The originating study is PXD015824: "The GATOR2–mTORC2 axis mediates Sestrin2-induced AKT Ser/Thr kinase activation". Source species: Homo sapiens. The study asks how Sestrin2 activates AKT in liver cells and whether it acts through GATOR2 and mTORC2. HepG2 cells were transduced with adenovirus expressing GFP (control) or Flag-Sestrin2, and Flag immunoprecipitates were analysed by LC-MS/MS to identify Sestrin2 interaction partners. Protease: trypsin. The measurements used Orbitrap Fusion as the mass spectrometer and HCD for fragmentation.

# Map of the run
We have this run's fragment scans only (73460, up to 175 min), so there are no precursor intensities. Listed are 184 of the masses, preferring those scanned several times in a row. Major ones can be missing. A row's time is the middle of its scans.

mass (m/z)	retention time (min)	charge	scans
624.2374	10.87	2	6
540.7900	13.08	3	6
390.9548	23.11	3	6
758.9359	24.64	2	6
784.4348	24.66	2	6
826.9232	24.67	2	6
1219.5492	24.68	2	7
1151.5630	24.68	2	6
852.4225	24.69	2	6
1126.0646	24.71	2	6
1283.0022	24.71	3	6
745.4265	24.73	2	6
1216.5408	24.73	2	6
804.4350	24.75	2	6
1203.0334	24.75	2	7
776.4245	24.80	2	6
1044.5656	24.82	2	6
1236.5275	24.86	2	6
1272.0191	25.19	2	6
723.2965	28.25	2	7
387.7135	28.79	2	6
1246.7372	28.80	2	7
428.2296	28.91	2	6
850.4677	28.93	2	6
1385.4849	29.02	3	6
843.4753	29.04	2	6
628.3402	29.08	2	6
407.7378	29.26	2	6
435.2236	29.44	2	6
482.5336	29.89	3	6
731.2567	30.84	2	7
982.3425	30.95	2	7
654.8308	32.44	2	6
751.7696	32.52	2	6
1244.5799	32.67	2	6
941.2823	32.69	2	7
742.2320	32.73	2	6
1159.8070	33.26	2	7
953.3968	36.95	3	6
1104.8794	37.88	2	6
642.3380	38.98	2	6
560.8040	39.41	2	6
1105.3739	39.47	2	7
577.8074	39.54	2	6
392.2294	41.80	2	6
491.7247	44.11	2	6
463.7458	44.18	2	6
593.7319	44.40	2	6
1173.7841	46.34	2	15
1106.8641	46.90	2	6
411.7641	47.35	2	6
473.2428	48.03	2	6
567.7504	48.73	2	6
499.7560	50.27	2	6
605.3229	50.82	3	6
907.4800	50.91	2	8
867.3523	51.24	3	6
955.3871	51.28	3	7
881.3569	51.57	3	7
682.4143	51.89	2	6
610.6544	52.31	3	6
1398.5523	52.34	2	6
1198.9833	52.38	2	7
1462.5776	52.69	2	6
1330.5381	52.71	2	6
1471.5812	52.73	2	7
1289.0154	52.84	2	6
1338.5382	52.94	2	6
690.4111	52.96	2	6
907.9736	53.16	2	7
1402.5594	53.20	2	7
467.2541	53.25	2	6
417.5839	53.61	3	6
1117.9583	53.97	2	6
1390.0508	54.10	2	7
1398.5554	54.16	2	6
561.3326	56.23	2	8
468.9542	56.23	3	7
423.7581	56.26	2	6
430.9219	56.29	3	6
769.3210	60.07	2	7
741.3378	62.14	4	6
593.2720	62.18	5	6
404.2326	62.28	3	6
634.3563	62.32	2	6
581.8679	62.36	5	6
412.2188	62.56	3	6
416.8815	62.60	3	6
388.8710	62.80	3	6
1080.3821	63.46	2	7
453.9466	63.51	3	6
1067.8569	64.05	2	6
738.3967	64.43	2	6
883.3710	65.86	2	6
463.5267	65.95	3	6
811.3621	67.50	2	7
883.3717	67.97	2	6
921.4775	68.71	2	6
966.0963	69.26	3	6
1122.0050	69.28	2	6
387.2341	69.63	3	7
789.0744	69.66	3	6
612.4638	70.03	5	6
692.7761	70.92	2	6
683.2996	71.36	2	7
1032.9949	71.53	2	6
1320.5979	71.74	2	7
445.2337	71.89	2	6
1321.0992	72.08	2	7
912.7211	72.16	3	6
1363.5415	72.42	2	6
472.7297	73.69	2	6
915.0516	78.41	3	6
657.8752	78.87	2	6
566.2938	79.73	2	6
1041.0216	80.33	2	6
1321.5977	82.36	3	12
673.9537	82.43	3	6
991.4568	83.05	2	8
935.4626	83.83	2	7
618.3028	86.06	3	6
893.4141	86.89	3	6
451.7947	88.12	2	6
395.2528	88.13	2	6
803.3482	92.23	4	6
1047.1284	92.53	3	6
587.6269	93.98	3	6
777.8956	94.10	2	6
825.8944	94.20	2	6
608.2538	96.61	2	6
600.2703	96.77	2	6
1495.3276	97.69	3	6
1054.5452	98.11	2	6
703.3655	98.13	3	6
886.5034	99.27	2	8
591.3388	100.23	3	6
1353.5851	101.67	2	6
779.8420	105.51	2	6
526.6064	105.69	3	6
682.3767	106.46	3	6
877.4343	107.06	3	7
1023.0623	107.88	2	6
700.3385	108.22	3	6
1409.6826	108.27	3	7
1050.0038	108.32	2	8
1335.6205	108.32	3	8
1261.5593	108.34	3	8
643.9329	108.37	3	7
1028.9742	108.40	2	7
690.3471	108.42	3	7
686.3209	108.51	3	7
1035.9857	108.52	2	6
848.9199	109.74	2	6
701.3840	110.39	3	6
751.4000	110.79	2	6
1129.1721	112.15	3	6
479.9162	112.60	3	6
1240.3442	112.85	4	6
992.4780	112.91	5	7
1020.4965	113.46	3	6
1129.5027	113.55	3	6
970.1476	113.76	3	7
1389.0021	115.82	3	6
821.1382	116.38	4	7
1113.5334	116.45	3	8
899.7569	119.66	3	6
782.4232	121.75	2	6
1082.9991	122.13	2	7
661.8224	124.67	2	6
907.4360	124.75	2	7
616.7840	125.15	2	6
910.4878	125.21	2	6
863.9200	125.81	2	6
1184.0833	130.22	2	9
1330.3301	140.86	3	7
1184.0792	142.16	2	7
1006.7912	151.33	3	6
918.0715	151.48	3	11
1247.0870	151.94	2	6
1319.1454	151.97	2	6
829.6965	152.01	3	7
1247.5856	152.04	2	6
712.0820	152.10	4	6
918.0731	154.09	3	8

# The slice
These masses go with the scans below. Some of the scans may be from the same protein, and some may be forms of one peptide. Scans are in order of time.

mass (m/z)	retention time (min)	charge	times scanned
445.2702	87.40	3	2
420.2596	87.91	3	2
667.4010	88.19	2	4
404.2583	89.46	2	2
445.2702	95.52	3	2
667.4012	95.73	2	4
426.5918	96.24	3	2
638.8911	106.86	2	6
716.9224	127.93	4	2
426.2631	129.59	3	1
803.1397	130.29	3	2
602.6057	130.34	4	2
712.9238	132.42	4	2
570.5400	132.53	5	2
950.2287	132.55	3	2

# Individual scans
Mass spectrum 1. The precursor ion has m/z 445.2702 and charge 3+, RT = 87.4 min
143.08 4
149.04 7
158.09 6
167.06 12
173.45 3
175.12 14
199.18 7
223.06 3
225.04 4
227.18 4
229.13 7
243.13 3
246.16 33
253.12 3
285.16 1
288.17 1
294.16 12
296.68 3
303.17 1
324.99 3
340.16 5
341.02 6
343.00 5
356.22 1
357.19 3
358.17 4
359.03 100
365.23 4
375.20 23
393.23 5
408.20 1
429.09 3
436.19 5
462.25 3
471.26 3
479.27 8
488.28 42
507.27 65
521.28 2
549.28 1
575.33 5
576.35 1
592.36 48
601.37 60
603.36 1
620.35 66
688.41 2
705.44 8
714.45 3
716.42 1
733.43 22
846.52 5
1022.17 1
Matched peaks: {"175.12": "y1 +R", "246.16": "y2 +A", "375.20": "y3 +E", "488.28": "y4 +I", "601.37": "y5 +L", "714.45": "y6 +L", "294.16": "b2 +[Carbamidomethyl]-VH", "393.23": "b3 +V", "507.27": "b4 +N", "620.35": "b5 +L", "733.43": "b6 +L", "846.52": "b7 +L", "158.09": "y1-17", "229.13": "y2-17", "357.19": "y3-18", "358.17": "y3-17", "471.26": "y4-17", "365.23": "a3", "479.27": "a4", "592.36": "a5", "705.44": "a6", "199.18": "int. LL-28", "227.18": "int. LL", "243.13": "int. IE", "356.22": "int. LIE"}
Proposed peptides:
#1 [Carbamidomethyl]-VHVNLLLIEAR [less likely, 30%]
#2 [Carbamidomethyl]-VHVNLLLLEAR [less likely, 30%]
#3 VH[Carbamidomethyl]VNLLLIEAR [less likely, 10%]
From: Sestrin-2 (SESN2, P58004) (or a close relative), if the peptide is right

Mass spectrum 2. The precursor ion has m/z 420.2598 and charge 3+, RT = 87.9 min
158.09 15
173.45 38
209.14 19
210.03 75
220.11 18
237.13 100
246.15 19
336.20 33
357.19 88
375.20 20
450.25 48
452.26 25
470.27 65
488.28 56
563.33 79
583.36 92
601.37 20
Matched peaks: none made
Proposed peptides: no reliable match

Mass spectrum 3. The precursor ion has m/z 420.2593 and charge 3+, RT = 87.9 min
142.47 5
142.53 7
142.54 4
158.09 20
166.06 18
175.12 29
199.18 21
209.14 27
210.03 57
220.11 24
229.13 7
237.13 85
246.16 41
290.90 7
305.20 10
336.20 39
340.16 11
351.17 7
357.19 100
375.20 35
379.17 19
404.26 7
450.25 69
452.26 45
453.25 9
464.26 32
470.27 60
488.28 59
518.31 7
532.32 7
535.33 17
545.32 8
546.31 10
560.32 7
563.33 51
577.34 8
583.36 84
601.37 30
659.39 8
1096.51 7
Matched peaks: none made
Proposed peptides: no confident match

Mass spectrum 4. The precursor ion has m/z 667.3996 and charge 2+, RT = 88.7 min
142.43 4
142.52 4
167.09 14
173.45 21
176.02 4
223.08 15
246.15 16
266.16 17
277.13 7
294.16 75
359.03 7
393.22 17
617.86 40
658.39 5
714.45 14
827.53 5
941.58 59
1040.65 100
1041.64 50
Matched peaks: {"246.15": "y2 +AR", "714.45": "y6", "827.53": "y7 +L", "941.58": "y8 +N", "1040.65": "y9 +V", "617.86": "y10^2+ +H[Carbamidomethyl]", "294.16": "b2 +VH[Carbamidomethyl]", "393.22": "b3 +V", "266.16": "a2", "658.39": "p-18^2+"}
Proposed peptides:
#1 VH[Carbamidomethyl]VNLLLIEAR [about even, 45%]
#2 VH[Carbamidomethyl]VNLLLLEAR [about even, 45%]
Leucine and isoleucine cannot be told apart here.
From: Sestrin-2 (SESN2, P58004) (or a close relative)

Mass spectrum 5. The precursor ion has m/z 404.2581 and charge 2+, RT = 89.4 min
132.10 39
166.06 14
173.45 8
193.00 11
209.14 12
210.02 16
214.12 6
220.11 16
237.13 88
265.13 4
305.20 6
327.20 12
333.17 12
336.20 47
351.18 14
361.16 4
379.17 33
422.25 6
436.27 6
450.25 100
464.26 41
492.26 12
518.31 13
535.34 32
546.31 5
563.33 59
Matched peaks: {"132.10": "y1 +L", "237.13": "b2 +VH", "336.20": "b3 +V", "450.25": "b4 +N", "563.33": "b5 +L", "209.14": "a2", "422.25": "a4", "535.34": "a5", "214.12": "int. VN", "327.20": "int. VNL", "351.18": "int. HVN", "464.26": "int. HVNL"}
Proposed peptides:
#1 VHVNLLL [almost certain, 98%]
From: Sestrin-2 (SESN2, P58004) (or a close relative)

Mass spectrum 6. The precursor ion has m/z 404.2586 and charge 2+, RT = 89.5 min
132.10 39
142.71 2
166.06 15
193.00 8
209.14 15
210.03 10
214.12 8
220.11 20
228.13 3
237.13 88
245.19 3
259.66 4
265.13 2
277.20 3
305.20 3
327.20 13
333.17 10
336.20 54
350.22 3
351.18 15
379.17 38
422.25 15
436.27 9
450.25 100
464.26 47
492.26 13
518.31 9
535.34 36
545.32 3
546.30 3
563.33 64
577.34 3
The same precursor as scan 5 and at about the same time. Recurring here: scan 5's b2, b3, b4, b5 and y1.
Matched peaks: {"132.10": "y1 +L", "245.19": "y2 +L", "237.13": "b2 +VH", "336.20": "b3 +V", "450.25": "b4 +N", "563.33": "b5 +L", "545.32": "b5-18", "546.30": "b5-17", "209.14": "a2", "535.34": "a5", "214.12": "int. VN", "228.13": "int. NL", "327.20": "int. VNL", "351.18": "int. HVN", "464.26": "int. HVNL"}
Proposed peptides:
#1 VHVNLLL [almost certain, 98%]
From: Sestrin-2 (SESN2, P58004) (or a close relative)

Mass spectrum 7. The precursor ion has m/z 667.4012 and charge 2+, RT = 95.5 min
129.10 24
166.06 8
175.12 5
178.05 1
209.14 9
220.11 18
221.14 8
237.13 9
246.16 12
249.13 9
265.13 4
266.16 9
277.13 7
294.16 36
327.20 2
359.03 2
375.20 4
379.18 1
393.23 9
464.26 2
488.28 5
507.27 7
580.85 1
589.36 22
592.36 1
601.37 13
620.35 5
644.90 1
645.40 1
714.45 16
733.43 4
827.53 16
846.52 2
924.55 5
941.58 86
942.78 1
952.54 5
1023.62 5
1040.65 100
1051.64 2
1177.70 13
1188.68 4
Matched peaks: {"175.12": "y1 +R", "246.16": "y2 +A", "375.20": "y3 +E", "488.28": "y4 +I", "601.37": "y5 +L", "714.45": "y6 +L", "827.53": "y7 +L", "941.58": "y8 +N", "1040.65": "y9 +V", "1177.70": "y10 +H", "589.36": "y10^2+", "294.16": "b2 +[Carbamidomethyl]-VH", "393.23": "b3 +V", "507.27": "b4 +N", "620.35": "b5 +L", "733.43": "b6 +L", "846.52": "b7 +L", "924.55": "y8-17", "1023.62": "y9-17", "129.10": "a1", "266.16": "a2", "592.36": "a5", "209.14": "int. HV-28", "237.13": "int. HV", "327.20": "int. VNL", "464.26": "int. HVNL"}
Proposed peptides:
#1 [Carbamidomethyl]-VHVNLLLIEAR [about even, 45%]
#2 [Carbamidomethyl]-VHVNLLLLEAR [about even, 45%]
Leucine and isoleucine cannot be told apart here.
From: Sestrin-2 (SESN2, P58004) (or a close relative)

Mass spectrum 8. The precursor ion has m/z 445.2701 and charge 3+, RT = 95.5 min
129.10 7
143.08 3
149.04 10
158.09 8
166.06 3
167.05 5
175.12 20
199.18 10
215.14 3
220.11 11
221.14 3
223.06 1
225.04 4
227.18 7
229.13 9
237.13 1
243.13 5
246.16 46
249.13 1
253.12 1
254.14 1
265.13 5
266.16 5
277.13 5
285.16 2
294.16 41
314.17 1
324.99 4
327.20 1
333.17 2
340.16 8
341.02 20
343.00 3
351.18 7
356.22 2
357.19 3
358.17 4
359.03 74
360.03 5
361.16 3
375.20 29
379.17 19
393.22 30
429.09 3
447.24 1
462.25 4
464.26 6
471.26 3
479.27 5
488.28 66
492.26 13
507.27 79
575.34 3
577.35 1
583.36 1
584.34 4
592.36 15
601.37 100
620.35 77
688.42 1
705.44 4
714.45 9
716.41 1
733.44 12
Matched peaks: {"175.12": "y1 +R", "246.16": "y2 +A", "375.20": "y3 +E", "488.28": "y4 +I", "601.37": "y5 +L", "714.45": "y6 +L", "294.16": "b2 +[Carbamidomethyl]-VH", "393.22": "b3 +V", "507.27": "b4 +N", "254.14": "b4^2+", "620.35": "b5 +L", "733.44": "b6 +L", "158.09": "y1-17", "229.13": "y2-17", "357.19": "y3-18", "358.17": "y3-17", "471.26": "y4-17", "583.36": "y5-18", "584.34": "y5-17", "716.41": "b6-17", "129.10": "a1", "266.16": "a2", "479.27": "a4", "592.36": "a5", "705.44": "a6", "199.18": "int. LL-28", "215.14": "int. IE-28", "227.18": "int. LL", "237.13": "int. HV", "243.13": "int. IE", "314.17": "int. IEA", "327.20": "int. VNL", "351.18": "int. HVN", "356.22": "int. LIE", "464.26": "int. HVNL"}
Proposed peptides:
#1 [Carbamidomethyl]-VHVNLLLIEAR [less likely, 30%]
#2 [Carbamidomethyl]-VHVNLLLLEAR [less likely, 30%]
#3 VH[Carbamidomethyl]VNLLLIEAR [less likely, 15%]
From: Sestrin-2 (SESN2, P58004) (or a close relative), if the peptide is right

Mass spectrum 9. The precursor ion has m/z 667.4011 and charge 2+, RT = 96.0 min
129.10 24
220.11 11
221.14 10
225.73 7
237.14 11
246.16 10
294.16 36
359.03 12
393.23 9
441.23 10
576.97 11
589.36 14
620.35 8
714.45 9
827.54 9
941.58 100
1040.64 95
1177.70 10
Matched peaks: {"246.16": "y2 +AR", "714.45": "y6", "827.54": "y7 +L", "941.58": "y8 +N", "1040.64": "y9 +V", "1177.70": "y10 +H", "589.36": "y10^2+", "294.16": "b2 +[Carbamidomethyl]-VH", "393.23": "b3 +V", "620.35": "b5 +NL", "129.10": "a1", "237.14": "int. HV"}
Proposed peptides:
#1 [Carbamidomethyl]-VHVNLLLIEAR [about even, 45%]
#2 [Carbamidomethyl]-VHVNLLLLEAR [about even, 45%]
Leucine and isoleucine cannot be told apart here.
From: Sestrin-2 (SESN2, P58004) (or a close relative)

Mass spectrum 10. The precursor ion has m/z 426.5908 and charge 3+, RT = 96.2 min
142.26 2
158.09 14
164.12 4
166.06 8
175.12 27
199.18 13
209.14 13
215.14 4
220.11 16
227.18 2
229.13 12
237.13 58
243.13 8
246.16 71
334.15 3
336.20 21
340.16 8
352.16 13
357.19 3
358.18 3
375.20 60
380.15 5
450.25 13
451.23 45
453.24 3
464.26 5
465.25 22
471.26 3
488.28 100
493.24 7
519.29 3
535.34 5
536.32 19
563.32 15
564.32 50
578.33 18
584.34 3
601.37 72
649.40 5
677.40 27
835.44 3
Matched peaks: {"175.12": "y1 +R", "246.16": "y2 +A", "375.20": "y3 +E", "488.28": "y4 +I", "601.37": "y5 +L", "237.13": "b2 +VH", "336.20": "b3 +V", "451.23": "b4 +N[Deamidated]", "564.32": "b5 +L", "677.40": "b6 +L", "158.09": "y1-17", "229.13": "y2-17", "357.19": "y3-18", "471.26": "y4-17", "584.34": "y5-17", "209.14": "a2", "536.32": "a5", "649.40": "a6", "199.18": "int. LL-28", "215.14": "int. IE-28", "227.18": "int. LL", "243.13": "int. IE", "352.16": "int. HVN[Deamidated]", "465.25": "int. HVN[Deamidated]L"}
Proposed peptides:
#1 VHVN[Deamidated]LLLIEAR [about even, 50%]
#2 VHVN[Deamidated]LLLLEAR [about even, 50%]
Leucine and isoleucine cannot be told apart here.
From: Sestrin-2 (SESN2, P58004) (or a close relative)

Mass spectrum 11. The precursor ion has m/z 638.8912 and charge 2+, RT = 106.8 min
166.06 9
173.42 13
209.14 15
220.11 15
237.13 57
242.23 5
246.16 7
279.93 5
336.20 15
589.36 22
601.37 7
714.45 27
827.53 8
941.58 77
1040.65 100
Compared with scan 6, this peptide measures about 469.27 Da heavier. The peaks in common include that scan's b2 and b3. Moved by the same mass: that scan's y1 to 601.37 (y5 here), y2 to 714.45 (y6 here).
Matched peaks: {"246.16": "y2 +AR", "601.37": "y5 +LLE", "714.45": "y6 +L", "827.53": "y7 +L", "941.58": "y8 +N", "1040.65": "y9 +V", "589.36": "y10^2+ +H", "237.13": "b2 +VH", "336.20": "b3 +V", "209.14": "a2"}
Proposed peptides:
#1 VHVNLLLLEAR [highly likely, 90%]
#2 VHVNLLLIEAR [less likely, 10%]
Leucine and isoleucine cannot be told apart here.
From: Sestrin-2 (SESN2, P58004) (or a close relative)

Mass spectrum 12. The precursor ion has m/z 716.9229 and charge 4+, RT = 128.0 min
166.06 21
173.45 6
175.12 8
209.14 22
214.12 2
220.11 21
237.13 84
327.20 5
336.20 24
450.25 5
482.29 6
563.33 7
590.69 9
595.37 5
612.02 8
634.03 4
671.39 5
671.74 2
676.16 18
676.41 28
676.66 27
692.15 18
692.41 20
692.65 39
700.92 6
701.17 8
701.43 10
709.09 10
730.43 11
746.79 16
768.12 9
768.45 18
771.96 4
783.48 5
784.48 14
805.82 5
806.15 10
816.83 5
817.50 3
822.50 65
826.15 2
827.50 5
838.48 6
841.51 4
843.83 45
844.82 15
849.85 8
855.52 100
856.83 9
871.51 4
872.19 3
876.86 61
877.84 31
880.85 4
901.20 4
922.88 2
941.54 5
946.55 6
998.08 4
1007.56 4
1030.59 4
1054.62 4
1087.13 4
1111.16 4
Compared with scan 6, the neutral mass is about 2057.16 Da heavier. Shared peaks include that scan's b2, b3, b4 and b5.
Matched peaks: {"175.12": "y1 +R", "482.29": "y8^2+", "595.37": "y10^2+ +LL", "730.43": "y13^2+ +QAA", "612.02": "y16^3+ +ARM[Oxidation]", "768.12": "y20^3+", "805.82": "y21^3+ +L", "843.83": "y22^3+ +N", "876.86": "y23^3+ +V", "692.15": "y24^4+ +H", "237.13": "b2 +VH", "336.20": "b3 +V", "450.25": "b4 +N", "563.33": "b5 +L", "676.41": "b6 +L", "838.48": "b15^2+", "826.15": "b22^3+", "783.48": "y7-17", "946.55": "y8-17", "209.14": "a2", "700.92": "p-64^4+", "327.20": "int. VNL", "692.41": "y24^4+ iso1", "692.65": "y24^4+ iso2", "701.17": "p-64^4+ iso1", "701.43": "p-64^4+ iso2", "768.45": "y20^3+ iso1", "806.15": "y21^3+ iso1"}
Proposed peptides:
#1 VHVNLLLLEARM[Oxidation]QAALLYALRAITR [highly likely, 90%]
From: Sestrin-2 (SESN2, P58004)

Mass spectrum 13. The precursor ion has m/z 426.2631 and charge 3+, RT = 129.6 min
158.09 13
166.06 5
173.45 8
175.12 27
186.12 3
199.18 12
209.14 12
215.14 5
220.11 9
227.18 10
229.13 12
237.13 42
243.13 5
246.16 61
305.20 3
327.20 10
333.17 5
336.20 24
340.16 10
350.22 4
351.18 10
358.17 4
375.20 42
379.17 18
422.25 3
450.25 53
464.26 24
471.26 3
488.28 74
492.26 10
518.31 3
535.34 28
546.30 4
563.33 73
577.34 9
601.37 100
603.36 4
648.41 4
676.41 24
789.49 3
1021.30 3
The same neutral mass as scan 11, in a different charge state, but 23 min later. The peaks in common include scan 11's b2, b3, y2 and y5.
Matched peaks: {"175.12": "y1 +R", "246.16": "y2 +A", "375.20": "y3 +E", "488.28": "y4 +L", "601.37": "y5 +L", "237.13": "b2 +VH", "336.20": "b3 +V", "450.25": "b4 +N", "563.33": "b5 +L", "676.41": "b6 +L", "789.49": "b7 +L", "158.09": "y1-17", "229.13": "y2-17", "358.17": "y3-17", "471.26": "y4-17", "546.30": "b5-17", "209.14": "a2", "422.25": "a4", "535.34": "a5", "648.41": "a6", "199.18": "int. LL-28", "215.14": "int. LE-28", "227.18": "int. LL", "243.13": "int. LE", "327.20": "int. VNL", "351.18": "int. HVN", "464.26": "int. HVNL"}
Proposed peptides:
#1 VHVNLLLLEAR [highly likely, 90%]
#2 VHVNLLLIEAR [less likely, 10%]
Leucine and isoleucine cannot be told apart here.
From: Sestrin-2 (SESN2, P58004) (or a close relative)

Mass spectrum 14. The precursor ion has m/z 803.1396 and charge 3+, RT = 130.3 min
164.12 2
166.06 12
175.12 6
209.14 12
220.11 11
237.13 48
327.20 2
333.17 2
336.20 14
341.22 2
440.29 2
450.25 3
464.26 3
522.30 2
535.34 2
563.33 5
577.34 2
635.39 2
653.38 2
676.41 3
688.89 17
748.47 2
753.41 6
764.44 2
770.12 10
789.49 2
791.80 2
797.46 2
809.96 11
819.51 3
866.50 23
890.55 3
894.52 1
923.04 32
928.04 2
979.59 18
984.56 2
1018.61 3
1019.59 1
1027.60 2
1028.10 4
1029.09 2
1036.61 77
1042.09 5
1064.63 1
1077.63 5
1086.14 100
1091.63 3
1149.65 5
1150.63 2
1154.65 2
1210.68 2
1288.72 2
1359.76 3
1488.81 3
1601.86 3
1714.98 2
Relative to scan 13, this peptide measures about 1130.63 Da heavier. Recurring here: that scan's b2, b3, b4, b5, b6, b7 and y1.
Matched peaks: {"175.12": "y1 +R", "522.30": "y4 +YAL", "635.39": "y5 +L", "748.47": "y6 +L", "819.51": "y7 +A", "890.55": "y8 +A", "1018.61": "y9 +Q", "1149.65": "y10 +M", "653.38": "y11^2+ +R", "688.89": "y12^2+ +A", "753.41": "y13^2+ +E", "809.96": "y14^2+ +L", "866.50": "y15^2+ +L", "923.04": "y16^2+ +L", "979.59": "y17^2+ +L", "1036.61": "y18^2+ +N", "1086.14": "y19^2+ +V", "770.12": "y20^3+ +H", "237.13": "b2 +VH", "336.20": "b3 +V", "450.25": "b4 +N", "563.33": "b5 +L", "676.41": "b6 +L", "789.49": "b7 +L", "1288.72": "y11-17", "1359.76": "y12-17", "1488.81": "y13-17", "1714.98": "y15-17", "1027.60": "y18-18^2+", "1028.10": "y18-17^2+", "1077.63": "y19-17^2+", "209.14": "a2", "535.34": "a5", "797.46": "p-17^3+", "327.20": "int. VNL", "341.22": "int. NLL", "440.29": "int. VNLL", "464.26": "int. HVNL"}
Proposed peptides:
#1 VHVNLLLLEARMQAALLYALR [almost certain, 99%]
From: Sestrin-2 (SESN2, P58004)

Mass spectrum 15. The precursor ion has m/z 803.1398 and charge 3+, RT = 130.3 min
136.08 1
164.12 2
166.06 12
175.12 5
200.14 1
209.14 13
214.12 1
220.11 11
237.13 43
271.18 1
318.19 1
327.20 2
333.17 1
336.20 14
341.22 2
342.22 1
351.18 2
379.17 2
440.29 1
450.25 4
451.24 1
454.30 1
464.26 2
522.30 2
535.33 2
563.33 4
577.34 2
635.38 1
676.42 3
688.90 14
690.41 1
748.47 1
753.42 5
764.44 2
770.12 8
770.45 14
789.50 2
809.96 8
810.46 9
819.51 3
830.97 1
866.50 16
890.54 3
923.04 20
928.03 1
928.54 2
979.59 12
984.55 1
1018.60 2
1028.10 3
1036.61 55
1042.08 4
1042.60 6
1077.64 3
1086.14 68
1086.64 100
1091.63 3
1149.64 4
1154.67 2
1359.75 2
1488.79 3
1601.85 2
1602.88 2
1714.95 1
Same precursor as scan 14 and at about the same time. The peaks in common include scan 14's y13^2+, y14^2+, y15^2+, y16^2+, y17^2+, y18^2+, y19^2+ and y20^3+.
Matched peaks: {"175.12": "y1 +R", "522.30": "y4 +YAL", "635.38": "y5 +L", "318.19": "y5^2+", "748.47": "y6 +L", "819.51": "y7 +A", "890.54": "y8 +A", "1018.60": "y9 +Q", "1149.64": "y10 +M", "688.90": "y12^2+ +AR", "753.42": "y13^2+ +E", "809.96": "y14^2+ +L", "866.50": "y15^2+ +L", "923.04": "y16^2+ +L", "979.59": "y17^2+ +L", "1036.61": "y18^2+ +N", "1086.14": "y19^2+ +V", "1154.67": "y20^2+ +H", "770.12": "y20^3+", "237.13": "b2 +VH", "336.20": "b3 +V", "450.25": "b4 +N", "563.33": "b5 +L", "676.42": "b6 +L", "789.50": "b7 +L", "271.18": "y2-17", "342.22": "y3-17", "1359.75": "y12-17", "1488.79": "y13-17", "1714.95": "y15-17", "1028.10": "y18-17^2+", "1077.64": "y19-17^2+", "209.14": "a2", "535.33": "a5", "214.12": "int. VN", "327.20": "int. VNL", "341.22": "int. NLL", "351.18": "int. HVN", "440.29": "int. VNLL", "454.30": "int. NLLL", "464.26": "int. HVNL", "136.08": "imm Y", "770.45": "y20^3+ iso1", "810.46": "y14^2+ iso1", "1086.64": "y19^2+ iso1"}
Proposed peptides:
#1 VHVNLLLLEARMQAALLYALR [almost certain, 99%]
From: Sestrin-2 (SESN2, P58004)

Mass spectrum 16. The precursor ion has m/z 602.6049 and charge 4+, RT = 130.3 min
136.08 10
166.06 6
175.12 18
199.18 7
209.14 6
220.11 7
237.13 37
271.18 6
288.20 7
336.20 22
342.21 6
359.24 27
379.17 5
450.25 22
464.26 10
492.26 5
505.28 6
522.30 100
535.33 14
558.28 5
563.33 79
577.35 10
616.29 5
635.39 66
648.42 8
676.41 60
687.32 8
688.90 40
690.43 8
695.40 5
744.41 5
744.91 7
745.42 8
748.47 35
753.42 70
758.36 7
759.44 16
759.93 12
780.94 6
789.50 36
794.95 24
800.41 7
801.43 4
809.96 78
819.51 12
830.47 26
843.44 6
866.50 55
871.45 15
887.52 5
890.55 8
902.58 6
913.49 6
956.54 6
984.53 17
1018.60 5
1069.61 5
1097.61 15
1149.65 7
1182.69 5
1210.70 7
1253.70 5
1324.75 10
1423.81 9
The same neutral mass as scan 14, at another charge and at about the same time. The peaks in common include that scan's y7, y8, y9, y10, y12^2+, y13^2+, y14^2+ and y15^2+.
Matched peaks: {"175.12": "y1 +R", "288.20": "y2 +L", "359.24": "y3 +A", "522.30": "y4 +Y", "635.39": "y5 +L", "748.47": "y6 +L", "819.51": "y7 +A", "890.55": "y8 +A", "1018.60": "y9 +Q", "1149.65": "y10 +M", "688.90": "y12^2+ +AR", "753.42": "y13^2+ +E", "809.96": "y14^2+ +L", "866.50": "y15^2+ +L", "237.13": "b2 +VH", "336.20": "b3 +V", "450.25": "b4 +N", "563.33": "b5 +L", "676.41": "b6 +L", "789.50": "b7 +L", "902.58": "b8 +L", "695.40": "b12^2+", "759.44": "b13^2+ +Q", "794.95": "b14^2+ +A", "830.47": "b15^2+ +A", "271.18": "y2-17", "342.21": "y3-17", "505.28": "y4-17", "744.41": "y13-18^2+", "209.14": "a2", "535.33": "a5", "648.42": "a6", "464.26": "int. HVNL", "136.08": "imm Y", "744.91": "y13-18^2+ iso1"}
Proposed peptides:
#1 VHVNLLLLEARMQAALLYALR [almost certain, 99%]
From: Sestrin-2 (SESN2, P58004)

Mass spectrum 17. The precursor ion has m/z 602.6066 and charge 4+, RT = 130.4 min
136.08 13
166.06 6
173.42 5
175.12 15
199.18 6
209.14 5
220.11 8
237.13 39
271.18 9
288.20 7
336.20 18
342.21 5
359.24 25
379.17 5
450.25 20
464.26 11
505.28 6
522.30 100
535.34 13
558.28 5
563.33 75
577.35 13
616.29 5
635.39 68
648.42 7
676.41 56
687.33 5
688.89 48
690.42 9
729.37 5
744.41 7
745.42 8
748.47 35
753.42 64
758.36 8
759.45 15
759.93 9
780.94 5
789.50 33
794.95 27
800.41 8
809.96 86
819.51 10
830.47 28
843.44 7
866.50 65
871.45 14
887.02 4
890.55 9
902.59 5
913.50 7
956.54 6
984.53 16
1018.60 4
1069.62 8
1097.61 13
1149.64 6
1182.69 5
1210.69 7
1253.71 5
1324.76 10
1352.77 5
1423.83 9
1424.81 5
Same neutral mass as scan 15, at another charge and at about the same time. The peaks in common include that scan's y7, y8, y9, y10, y12^2+, y13^2+, y14^2+ and y15^2+.
Matched peaks: {"175.12": "y1 +R", "288.20": "y2 +L", "359.24": "y3 +A", "522.30": "y4 +Y", "635.39": "y5 +L", "748.47": "y6 +L", "819.51": "y7 +A", "890.55": "y8 +A", "1018.60": "y9 +Q", "1149.64": "y10 +M", "688.89": "y12^2+ +AR", "753.42": "y13^2+ +E", "809.96": "y14^2+ +L", "866.50": "y15^2+ +L", "237.13": "b2 +VH", "336.20": "b3 +V", "450.25": "b4 +N", "563.33": "b5 +L", "676.41": "b6 +L", "789.50": "b7 +L", "902.59": "b8 +L", "794.95": "b14^2+", "830.47": "b15^2+ +A", "887.02": "b16^2+ +L", "271.18": "y2-17", "342.21": "y3-17", "505.28": "y4-17", "744.41": "y13-18^2+", "209.14": "a2", "535.34": "a5", "648.42": "a6", "464.26": "int. HVNL", "136.08": "imm Y"}
Proposed peptides:
#1 VHVNLLLLEARMQAALLYALR [almost certain, 99%]
From: Sestrin-2 (SESN2, P58004)

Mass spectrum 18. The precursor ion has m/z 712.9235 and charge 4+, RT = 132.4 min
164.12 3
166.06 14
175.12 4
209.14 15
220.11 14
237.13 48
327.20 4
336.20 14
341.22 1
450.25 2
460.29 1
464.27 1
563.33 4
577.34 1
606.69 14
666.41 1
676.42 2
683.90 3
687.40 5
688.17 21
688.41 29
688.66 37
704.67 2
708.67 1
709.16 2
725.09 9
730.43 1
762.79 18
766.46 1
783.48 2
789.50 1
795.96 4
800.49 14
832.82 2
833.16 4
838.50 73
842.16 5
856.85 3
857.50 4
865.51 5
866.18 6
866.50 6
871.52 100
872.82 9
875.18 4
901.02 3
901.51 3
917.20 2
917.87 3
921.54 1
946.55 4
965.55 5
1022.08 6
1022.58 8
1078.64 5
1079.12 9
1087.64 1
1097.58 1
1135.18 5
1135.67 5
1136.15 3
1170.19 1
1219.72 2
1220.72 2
Compared with scan 12, the neutral mass is about 16.00 Da lighter. The peaks in common include scan 12's b2, b3, b4, b5, b6, y1 and y13^2+. Moved by the same mass, divided by the ion's charge: scan 12's y16^3+ to 606.69, y20^3+ to 762.79, y21^3+ to 800.49, y22^3+ to 838.50, y23^3+ to 871.52.
Matched peaks: {"175.12": "y1 +R", "460.29": "y4 +AIT", "666.41": "y12^2+", "730.43": "y13^2+ +Q", "795.96": "y14^2+ +M", "606.69": "y16^3+ +AR", "687.40": "y18^3+ +LE", "725.09": "y19^3+ +L", "762.79": "y20^3+ +L", "800.49": "y21^3+ +L", "838.50": "y22^3+ +N", "871.52": "y23^3+ +V", "917.20": "y24^3+ +H", "237.13": "b2 +VH", "336.20": "b3 +V", "450.25": "b4 +N", "563.33": "b5 +L", "676.42": "b6 +L", "789.50": "b7 +L", "783.48": "y7-17", "946.55": "y8-17", "865.51": "y15-17^2+", "901.02": "y16-17^2+", "965.55": "y17-17^2+", "1022.08": "y18-17^2+", "1078.64": "y19-17^2+", "1135.18": "y20-17^2+", "209.14": "a2", "708.67": "p-17^4+", "327.20": "int. VNL", "341.22": "int. NLL", "1022.58": "y18-17^2+ iso1"}
Proposed peptides:
#1 VHVNLLLLEARMQAALLYALRAITR [almost certain, 99%]
From: Sestrin-2 (SESN2, P58004)

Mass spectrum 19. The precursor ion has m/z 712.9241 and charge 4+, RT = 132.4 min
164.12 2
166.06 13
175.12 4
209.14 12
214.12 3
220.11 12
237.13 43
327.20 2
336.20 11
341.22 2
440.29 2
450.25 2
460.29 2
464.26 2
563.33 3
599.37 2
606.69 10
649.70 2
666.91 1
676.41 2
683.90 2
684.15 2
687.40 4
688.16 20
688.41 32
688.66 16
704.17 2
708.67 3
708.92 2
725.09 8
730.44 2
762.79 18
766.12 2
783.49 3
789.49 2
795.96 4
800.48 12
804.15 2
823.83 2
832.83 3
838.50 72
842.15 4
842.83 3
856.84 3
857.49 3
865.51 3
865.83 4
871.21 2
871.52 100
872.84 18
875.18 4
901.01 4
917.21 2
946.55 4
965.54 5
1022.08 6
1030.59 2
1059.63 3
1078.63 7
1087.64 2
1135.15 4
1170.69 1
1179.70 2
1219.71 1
Same precursor as scan 18 and at about the same time. The peaks in common include that scan's y16^3+, y18^3+, y19^3+, y20^3+, y21^3+, y22^3+, y23^3+ and y24^3+.
Matched peaks: {"175.12": "y1 +R", "460.29": "y4 +AIT", "730.44": "y13^2+", "795.96": "y14^2+ +M", "606.69": "y16^3+ +AR", "649.70": "y17^3+ +E", "1030.59": "y18^2+ +L", "687.40": "y18^3+", "725.09": "y19^3+ +L", "762.79": "y20^3+ +L", "800.48": "y21^3+ +L", "838.50": "y22^3+ +N", "871.52": "y23^3+ +V", "917.21": "y24^3+ +H", "237.13": "b2 +VH", "336.20": "b3 +V", "450.25": "b4 +N", "563.33": "b5 +L", "676.41": "b6 +L", "789.49": "b7 +L", "599.37": "y5-17", "783.49": "y7-17", "946.55": "y8-17", "1059.63": "y9-17", "901.01": "y16-17^2+", "965.54": "y17-17^2+", "1022.08": "y18-17^2+", "1078.63": "y19-17^2+", "209.14": "a2", "708.67": "p-17^4+", "214.12": "int. VN", "327.20": "int. VNL", "341.22": "int. NLL", "440.29": "int. VNLL", "464.26": "int. HVNL", "708.92": "p-17^4+ iso1"}
Proposed peptides:
#1 VHVNLLLLEARMQAALLYALRAITR [almost certain, 99%]
From: Sestrin-2 (SESN2, P58004)

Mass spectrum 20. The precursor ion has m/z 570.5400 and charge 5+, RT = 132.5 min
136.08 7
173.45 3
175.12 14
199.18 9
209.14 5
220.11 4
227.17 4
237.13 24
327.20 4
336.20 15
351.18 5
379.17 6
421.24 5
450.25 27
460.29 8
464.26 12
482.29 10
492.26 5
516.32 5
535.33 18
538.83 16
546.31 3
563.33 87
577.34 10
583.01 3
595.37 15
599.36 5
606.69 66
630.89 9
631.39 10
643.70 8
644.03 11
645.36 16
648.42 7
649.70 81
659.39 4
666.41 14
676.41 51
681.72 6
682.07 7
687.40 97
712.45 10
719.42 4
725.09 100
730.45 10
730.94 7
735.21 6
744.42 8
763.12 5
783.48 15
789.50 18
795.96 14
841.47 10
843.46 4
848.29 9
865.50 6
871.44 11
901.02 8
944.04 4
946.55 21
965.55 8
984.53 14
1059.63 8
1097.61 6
The same neutral mass as scan 18, at another charge and at about the same time. Shared peaks include that scan's y1, y4, y12^2+, y13^2+, y14^2+, y16^3+, y18^3+ and y19^3+.
Matched peaks: {"175.12": "y1 +R", "460.29": "y4 +AIT", "482.29": "y8^2+", "538.83": "y9^2+ +L", "595.37": "y10^2+ +L", "630.89": "y11^2+ +A", "666.41": "y12^2+ +A", "730.45": "y13^2+ +Q", "795.96": "y14^2+ +M", "583.01": "y15^3+ +R", "606.69": "y16^3+ +A", "649.70": "y17^3+ +E", "687.40": "y18^3+ +L", "725.09": "y19^3+ +L", "237.13": "b2 +VH", "336.20": "b3 +V", "450.25": "b4 +N", "563.33": "b5 +L", "676.41": "b6 +L", "789.50": "b7 +L", "516.32": "b9^2+ +LE", "599.36": "y5-17", "712.45": "y6-17", "783.48": "y7-17", "946.55": "y8-17", "1059.63": "y9-17", "865.50": "y15-17^2+", "901.02": "y16-17^2+", "659.39": "b6-17", "209.14": "a2", "535.33": "a5", "648.42": "a6", "199.18": "int. LL-28", "227.17": "int. LL", "327.20": "int. VNL", "351.18": "int. HVN", "464.26": "int. HVNL", "136.08": "imm Y", "631.39": "y11^2+ iso1"}
Proposed peptides:
#1 VHVNLLLLEARMQAALLYALRAITR [almost certain, 99%]
From: Sestrin-2 (SESN2, P58004)

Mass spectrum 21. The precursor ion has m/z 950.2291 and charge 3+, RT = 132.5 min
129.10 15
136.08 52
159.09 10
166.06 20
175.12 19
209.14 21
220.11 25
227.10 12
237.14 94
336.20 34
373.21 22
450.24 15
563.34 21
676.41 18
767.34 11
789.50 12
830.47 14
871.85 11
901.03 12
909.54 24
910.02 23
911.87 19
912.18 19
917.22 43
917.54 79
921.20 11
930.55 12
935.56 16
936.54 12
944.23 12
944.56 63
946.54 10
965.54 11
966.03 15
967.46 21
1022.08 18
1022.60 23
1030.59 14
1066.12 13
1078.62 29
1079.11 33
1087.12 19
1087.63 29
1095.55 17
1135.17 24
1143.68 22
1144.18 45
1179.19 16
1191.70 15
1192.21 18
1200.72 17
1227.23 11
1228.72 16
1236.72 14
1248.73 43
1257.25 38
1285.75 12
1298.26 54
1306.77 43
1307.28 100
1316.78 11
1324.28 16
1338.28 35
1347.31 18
The same neutral mass as scan 18, in a different charge state and at about the same time. Shared peaks include scan 18's b2, b3, b4, b5, b6, b7 and y1.
Matched peaks: {"175.12": "y1 +R", "909.54": "y16^2+", "1030.59": "y18^2+ +LE", "1087.12": "y19^2+ +L", "1143.68": "y20^2+ +L", "1257.25": "y22^2+ +NL", "1306.77": "y23^2+ +V", "237.14": "b2 +VH", "336.20": "b3 +V", "450.24": "b4 +N", "563.34": "b5 +L", "676.41": "b6 +L", "789.50": "b7 +L", "830.47": "b15^2+", "946.54": "y8-17", "901.03": "y16-17^2+", "965.54": "y17-17^2+", "1022.08": "y18-17^2+", "1078.62": "y19-17^2+", "1135.17": "y20-17^2+", "1191.70": "y21-17^2+", "1248.73": "y22-17^2+", "1298.26": "y23-17^2+", "209.14": "a2", "944.23": "p-18^3+", "944.56": "p-17^3+", "136.08": "imm Y", "1087.63": "y19^2+ iso1", "1144.18": "y20^2+ iso1", "1307.28": "y23^2+ iso1"}
Proposed peptides:
#1 VHVNLLLLEARMQAALLYALRAITR [highly likely, 90%]
From: Sestrin-2 (SESN2, P58004)

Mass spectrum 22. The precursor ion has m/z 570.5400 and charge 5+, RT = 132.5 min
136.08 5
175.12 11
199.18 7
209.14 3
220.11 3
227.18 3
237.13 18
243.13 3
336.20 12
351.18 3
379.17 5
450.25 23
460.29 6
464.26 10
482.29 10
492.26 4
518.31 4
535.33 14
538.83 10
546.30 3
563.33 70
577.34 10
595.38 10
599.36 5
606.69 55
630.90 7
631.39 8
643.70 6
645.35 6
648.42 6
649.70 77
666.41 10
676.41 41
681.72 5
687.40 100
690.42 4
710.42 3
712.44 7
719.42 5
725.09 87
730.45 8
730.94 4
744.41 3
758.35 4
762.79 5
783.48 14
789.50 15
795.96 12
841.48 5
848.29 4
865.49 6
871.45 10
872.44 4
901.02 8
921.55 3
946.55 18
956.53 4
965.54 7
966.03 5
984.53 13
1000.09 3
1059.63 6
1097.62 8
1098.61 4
Same precursor as scan 20 and at about the same time. Recurring here: scan 20's y11^2+, y12^2+, y13^2+, y14^2+, y16^3+, y17^3+, y18^3+ and y19^3+.
Matched peaks: {"175.12": "y1 +R", "460.29": "y4 +AIT", "482.29": "y8^2+", "538.83": "y9^2+ +L", "595.38": "y10^2+ +L", "630.90": "y11^2+ +A", "666.41": "y12^2+ +A", "730.45": "y13^2+ +Q", "795.96": "y14^2+ +M", "606.69": "y16^3+ +AR", "649.70": "y17^3+ +E", "687.40": "y18^3+ +L", "725.09": "y19^3+ +L", "762.79": "y20^3+ +L", "237.13": "b2 +VH", "336.20": "b3 +V", "450.25": "b4 +N", "563.33": "b5 +L", "676.41": "b6 +L", "789.50": "b7 +L", "599.36": "y5-17", "712.44": "y6-17", "783.48": "y7-17", "946.55": "y8-17", "1059.63": "y9-17", "865.49": "y15-17^2+", "901.02": "y16-17^2+", "965.54": "y17-17^2+", "546.30": "b5-17", "209.14": "a2", "535.33": "a5", "648.42": "a6", "199.18": "int. LL-28", "227.18": "int. LL", "243.13": "int. LE", "351.18": "int. HVN", "464.26": "int. HVNL", "136.08": "imm Y", "631.39": "y11^2+ iso1"}
Proposed peptides:
#1 VHVNLLLLEARMQAALLYALRAITR [almost certain, 99%]
From: Sestrin-2 (SESN2, P58004)

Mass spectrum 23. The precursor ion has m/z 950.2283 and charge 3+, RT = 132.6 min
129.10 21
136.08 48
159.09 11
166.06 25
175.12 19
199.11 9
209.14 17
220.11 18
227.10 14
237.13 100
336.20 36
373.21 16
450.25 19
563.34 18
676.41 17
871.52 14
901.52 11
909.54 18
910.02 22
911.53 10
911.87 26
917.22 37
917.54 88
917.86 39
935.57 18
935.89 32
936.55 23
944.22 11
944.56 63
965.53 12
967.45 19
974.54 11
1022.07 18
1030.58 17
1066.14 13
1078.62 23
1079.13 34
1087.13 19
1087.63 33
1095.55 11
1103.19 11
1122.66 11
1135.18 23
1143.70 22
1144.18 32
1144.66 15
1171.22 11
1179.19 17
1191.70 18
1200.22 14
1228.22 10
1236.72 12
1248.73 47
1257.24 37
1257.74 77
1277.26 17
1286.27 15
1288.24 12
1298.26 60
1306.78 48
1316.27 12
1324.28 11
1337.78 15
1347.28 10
The same neutral mass as scan 20, in a different charge state and at about the same time. The peaks in common include that scan's b2, b3, b4, b5, b6 and y1.
Matched peaks: {"175.12": "y1 +R", "1030.58": "y18^2+", "1087.13": "y19^2+ +L", "1200.22": "y21^2+ +LL", "1257.24": "y22^2+ +N", "1306.78": "y23^2+ +V", "871.52": "y23^3+", "237.13": "b2 +VH", "336.20": "b3 +V", "450.25": "b4 +N", "563.34": "b5 +L", "676.41": "b6 +L", "1337.78": "b24^2+", "965.53": "y17-17^2+", "1022.07": "y18-17^2+", "1078.62": "y19-17^2+", "1135.18": "y20-17^2+", "1191.70": "y21-17^2+", "1248.73": "y22-17^2+", "1298.26": "y23-17^2+", "209.14": "a2", "944.22": "p-18^3+", "944.56": "p-17^3+", "136.08": "imm Y", "1079.13": "y19-17^2+ iso1", "1087.63": "y19^2+ iso1", "1257.74": "y22^2+ iso1"}
Proposed peptides:
#1 VHVNLLLLEARMQAALLYALRAITR [highly likely, 90%]
From: Sestrin-2 (SESN2, P58004)

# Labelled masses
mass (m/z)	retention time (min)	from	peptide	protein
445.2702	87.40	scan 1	[Carbamidomethyl]-VHVNLLLIEAR (only a guess)	SESN2 (or a close relative), if the peptide is right
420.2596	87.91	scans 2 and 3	unknown	-
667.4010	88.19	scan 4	VH[Carbamidomethyl]VNLLLIEAR (I or L uncertain)	SESN2 (or a close relative)
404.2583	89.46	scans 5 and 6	VHVNLLL	SESN2 (or a close relative)
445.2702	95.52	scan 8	[Carbamidomethyl]-VHVNLLLIEAR (only a guess)	SESN2 (or a close relative), if the peptide is right
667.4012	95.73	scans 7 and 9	[Carbamidomethyl]-VHVNLLLIEAR (I or L uncertain)	SESN2 (or a close relative)
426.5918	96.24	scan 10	VHVN[Deamidated]LLLIEAR (I or L uncertain)	SESN2 (or a close relative)
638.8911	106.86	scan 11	VHVNLLLLEAR	SESN2 (or a close relative)
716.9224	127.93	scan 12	VHVNLLLLEARM[Oxidation]QAALLYALRAITR	SESN2
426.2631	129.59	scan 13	VHVNLLLLEAR	SESN2 (or a close relative)
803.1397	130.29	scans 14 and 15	VHVNLLLLEARMQAALLYALR	SESN2
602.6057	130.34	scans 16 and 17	VHVNLLLLEARMQAALLYALR	SESN2
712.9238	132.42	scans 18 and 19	VHVNLLLLEARMQAALLYALRAITR	SESN2
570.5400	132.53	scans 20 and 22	VHVNLLLLEARMQAALLYALRAITR	SESN2
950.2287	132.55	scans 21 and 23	VHVNLLLLEARMQAALLYALRAITR	SESN2

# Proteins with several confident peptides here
- Scans 4, 5, 6, 7, 9, 10, 11, 12, 13, 14, 15, 16, 17, 18, 19, 20, 21, 22 and 23: 5 peptides of Sestrin-2 (SESN2, P58004). These scans cover residues 453-477 of its 480 residues. 3 of the peptides could also come from a close relative. Scans 1 and 8 may belong here too.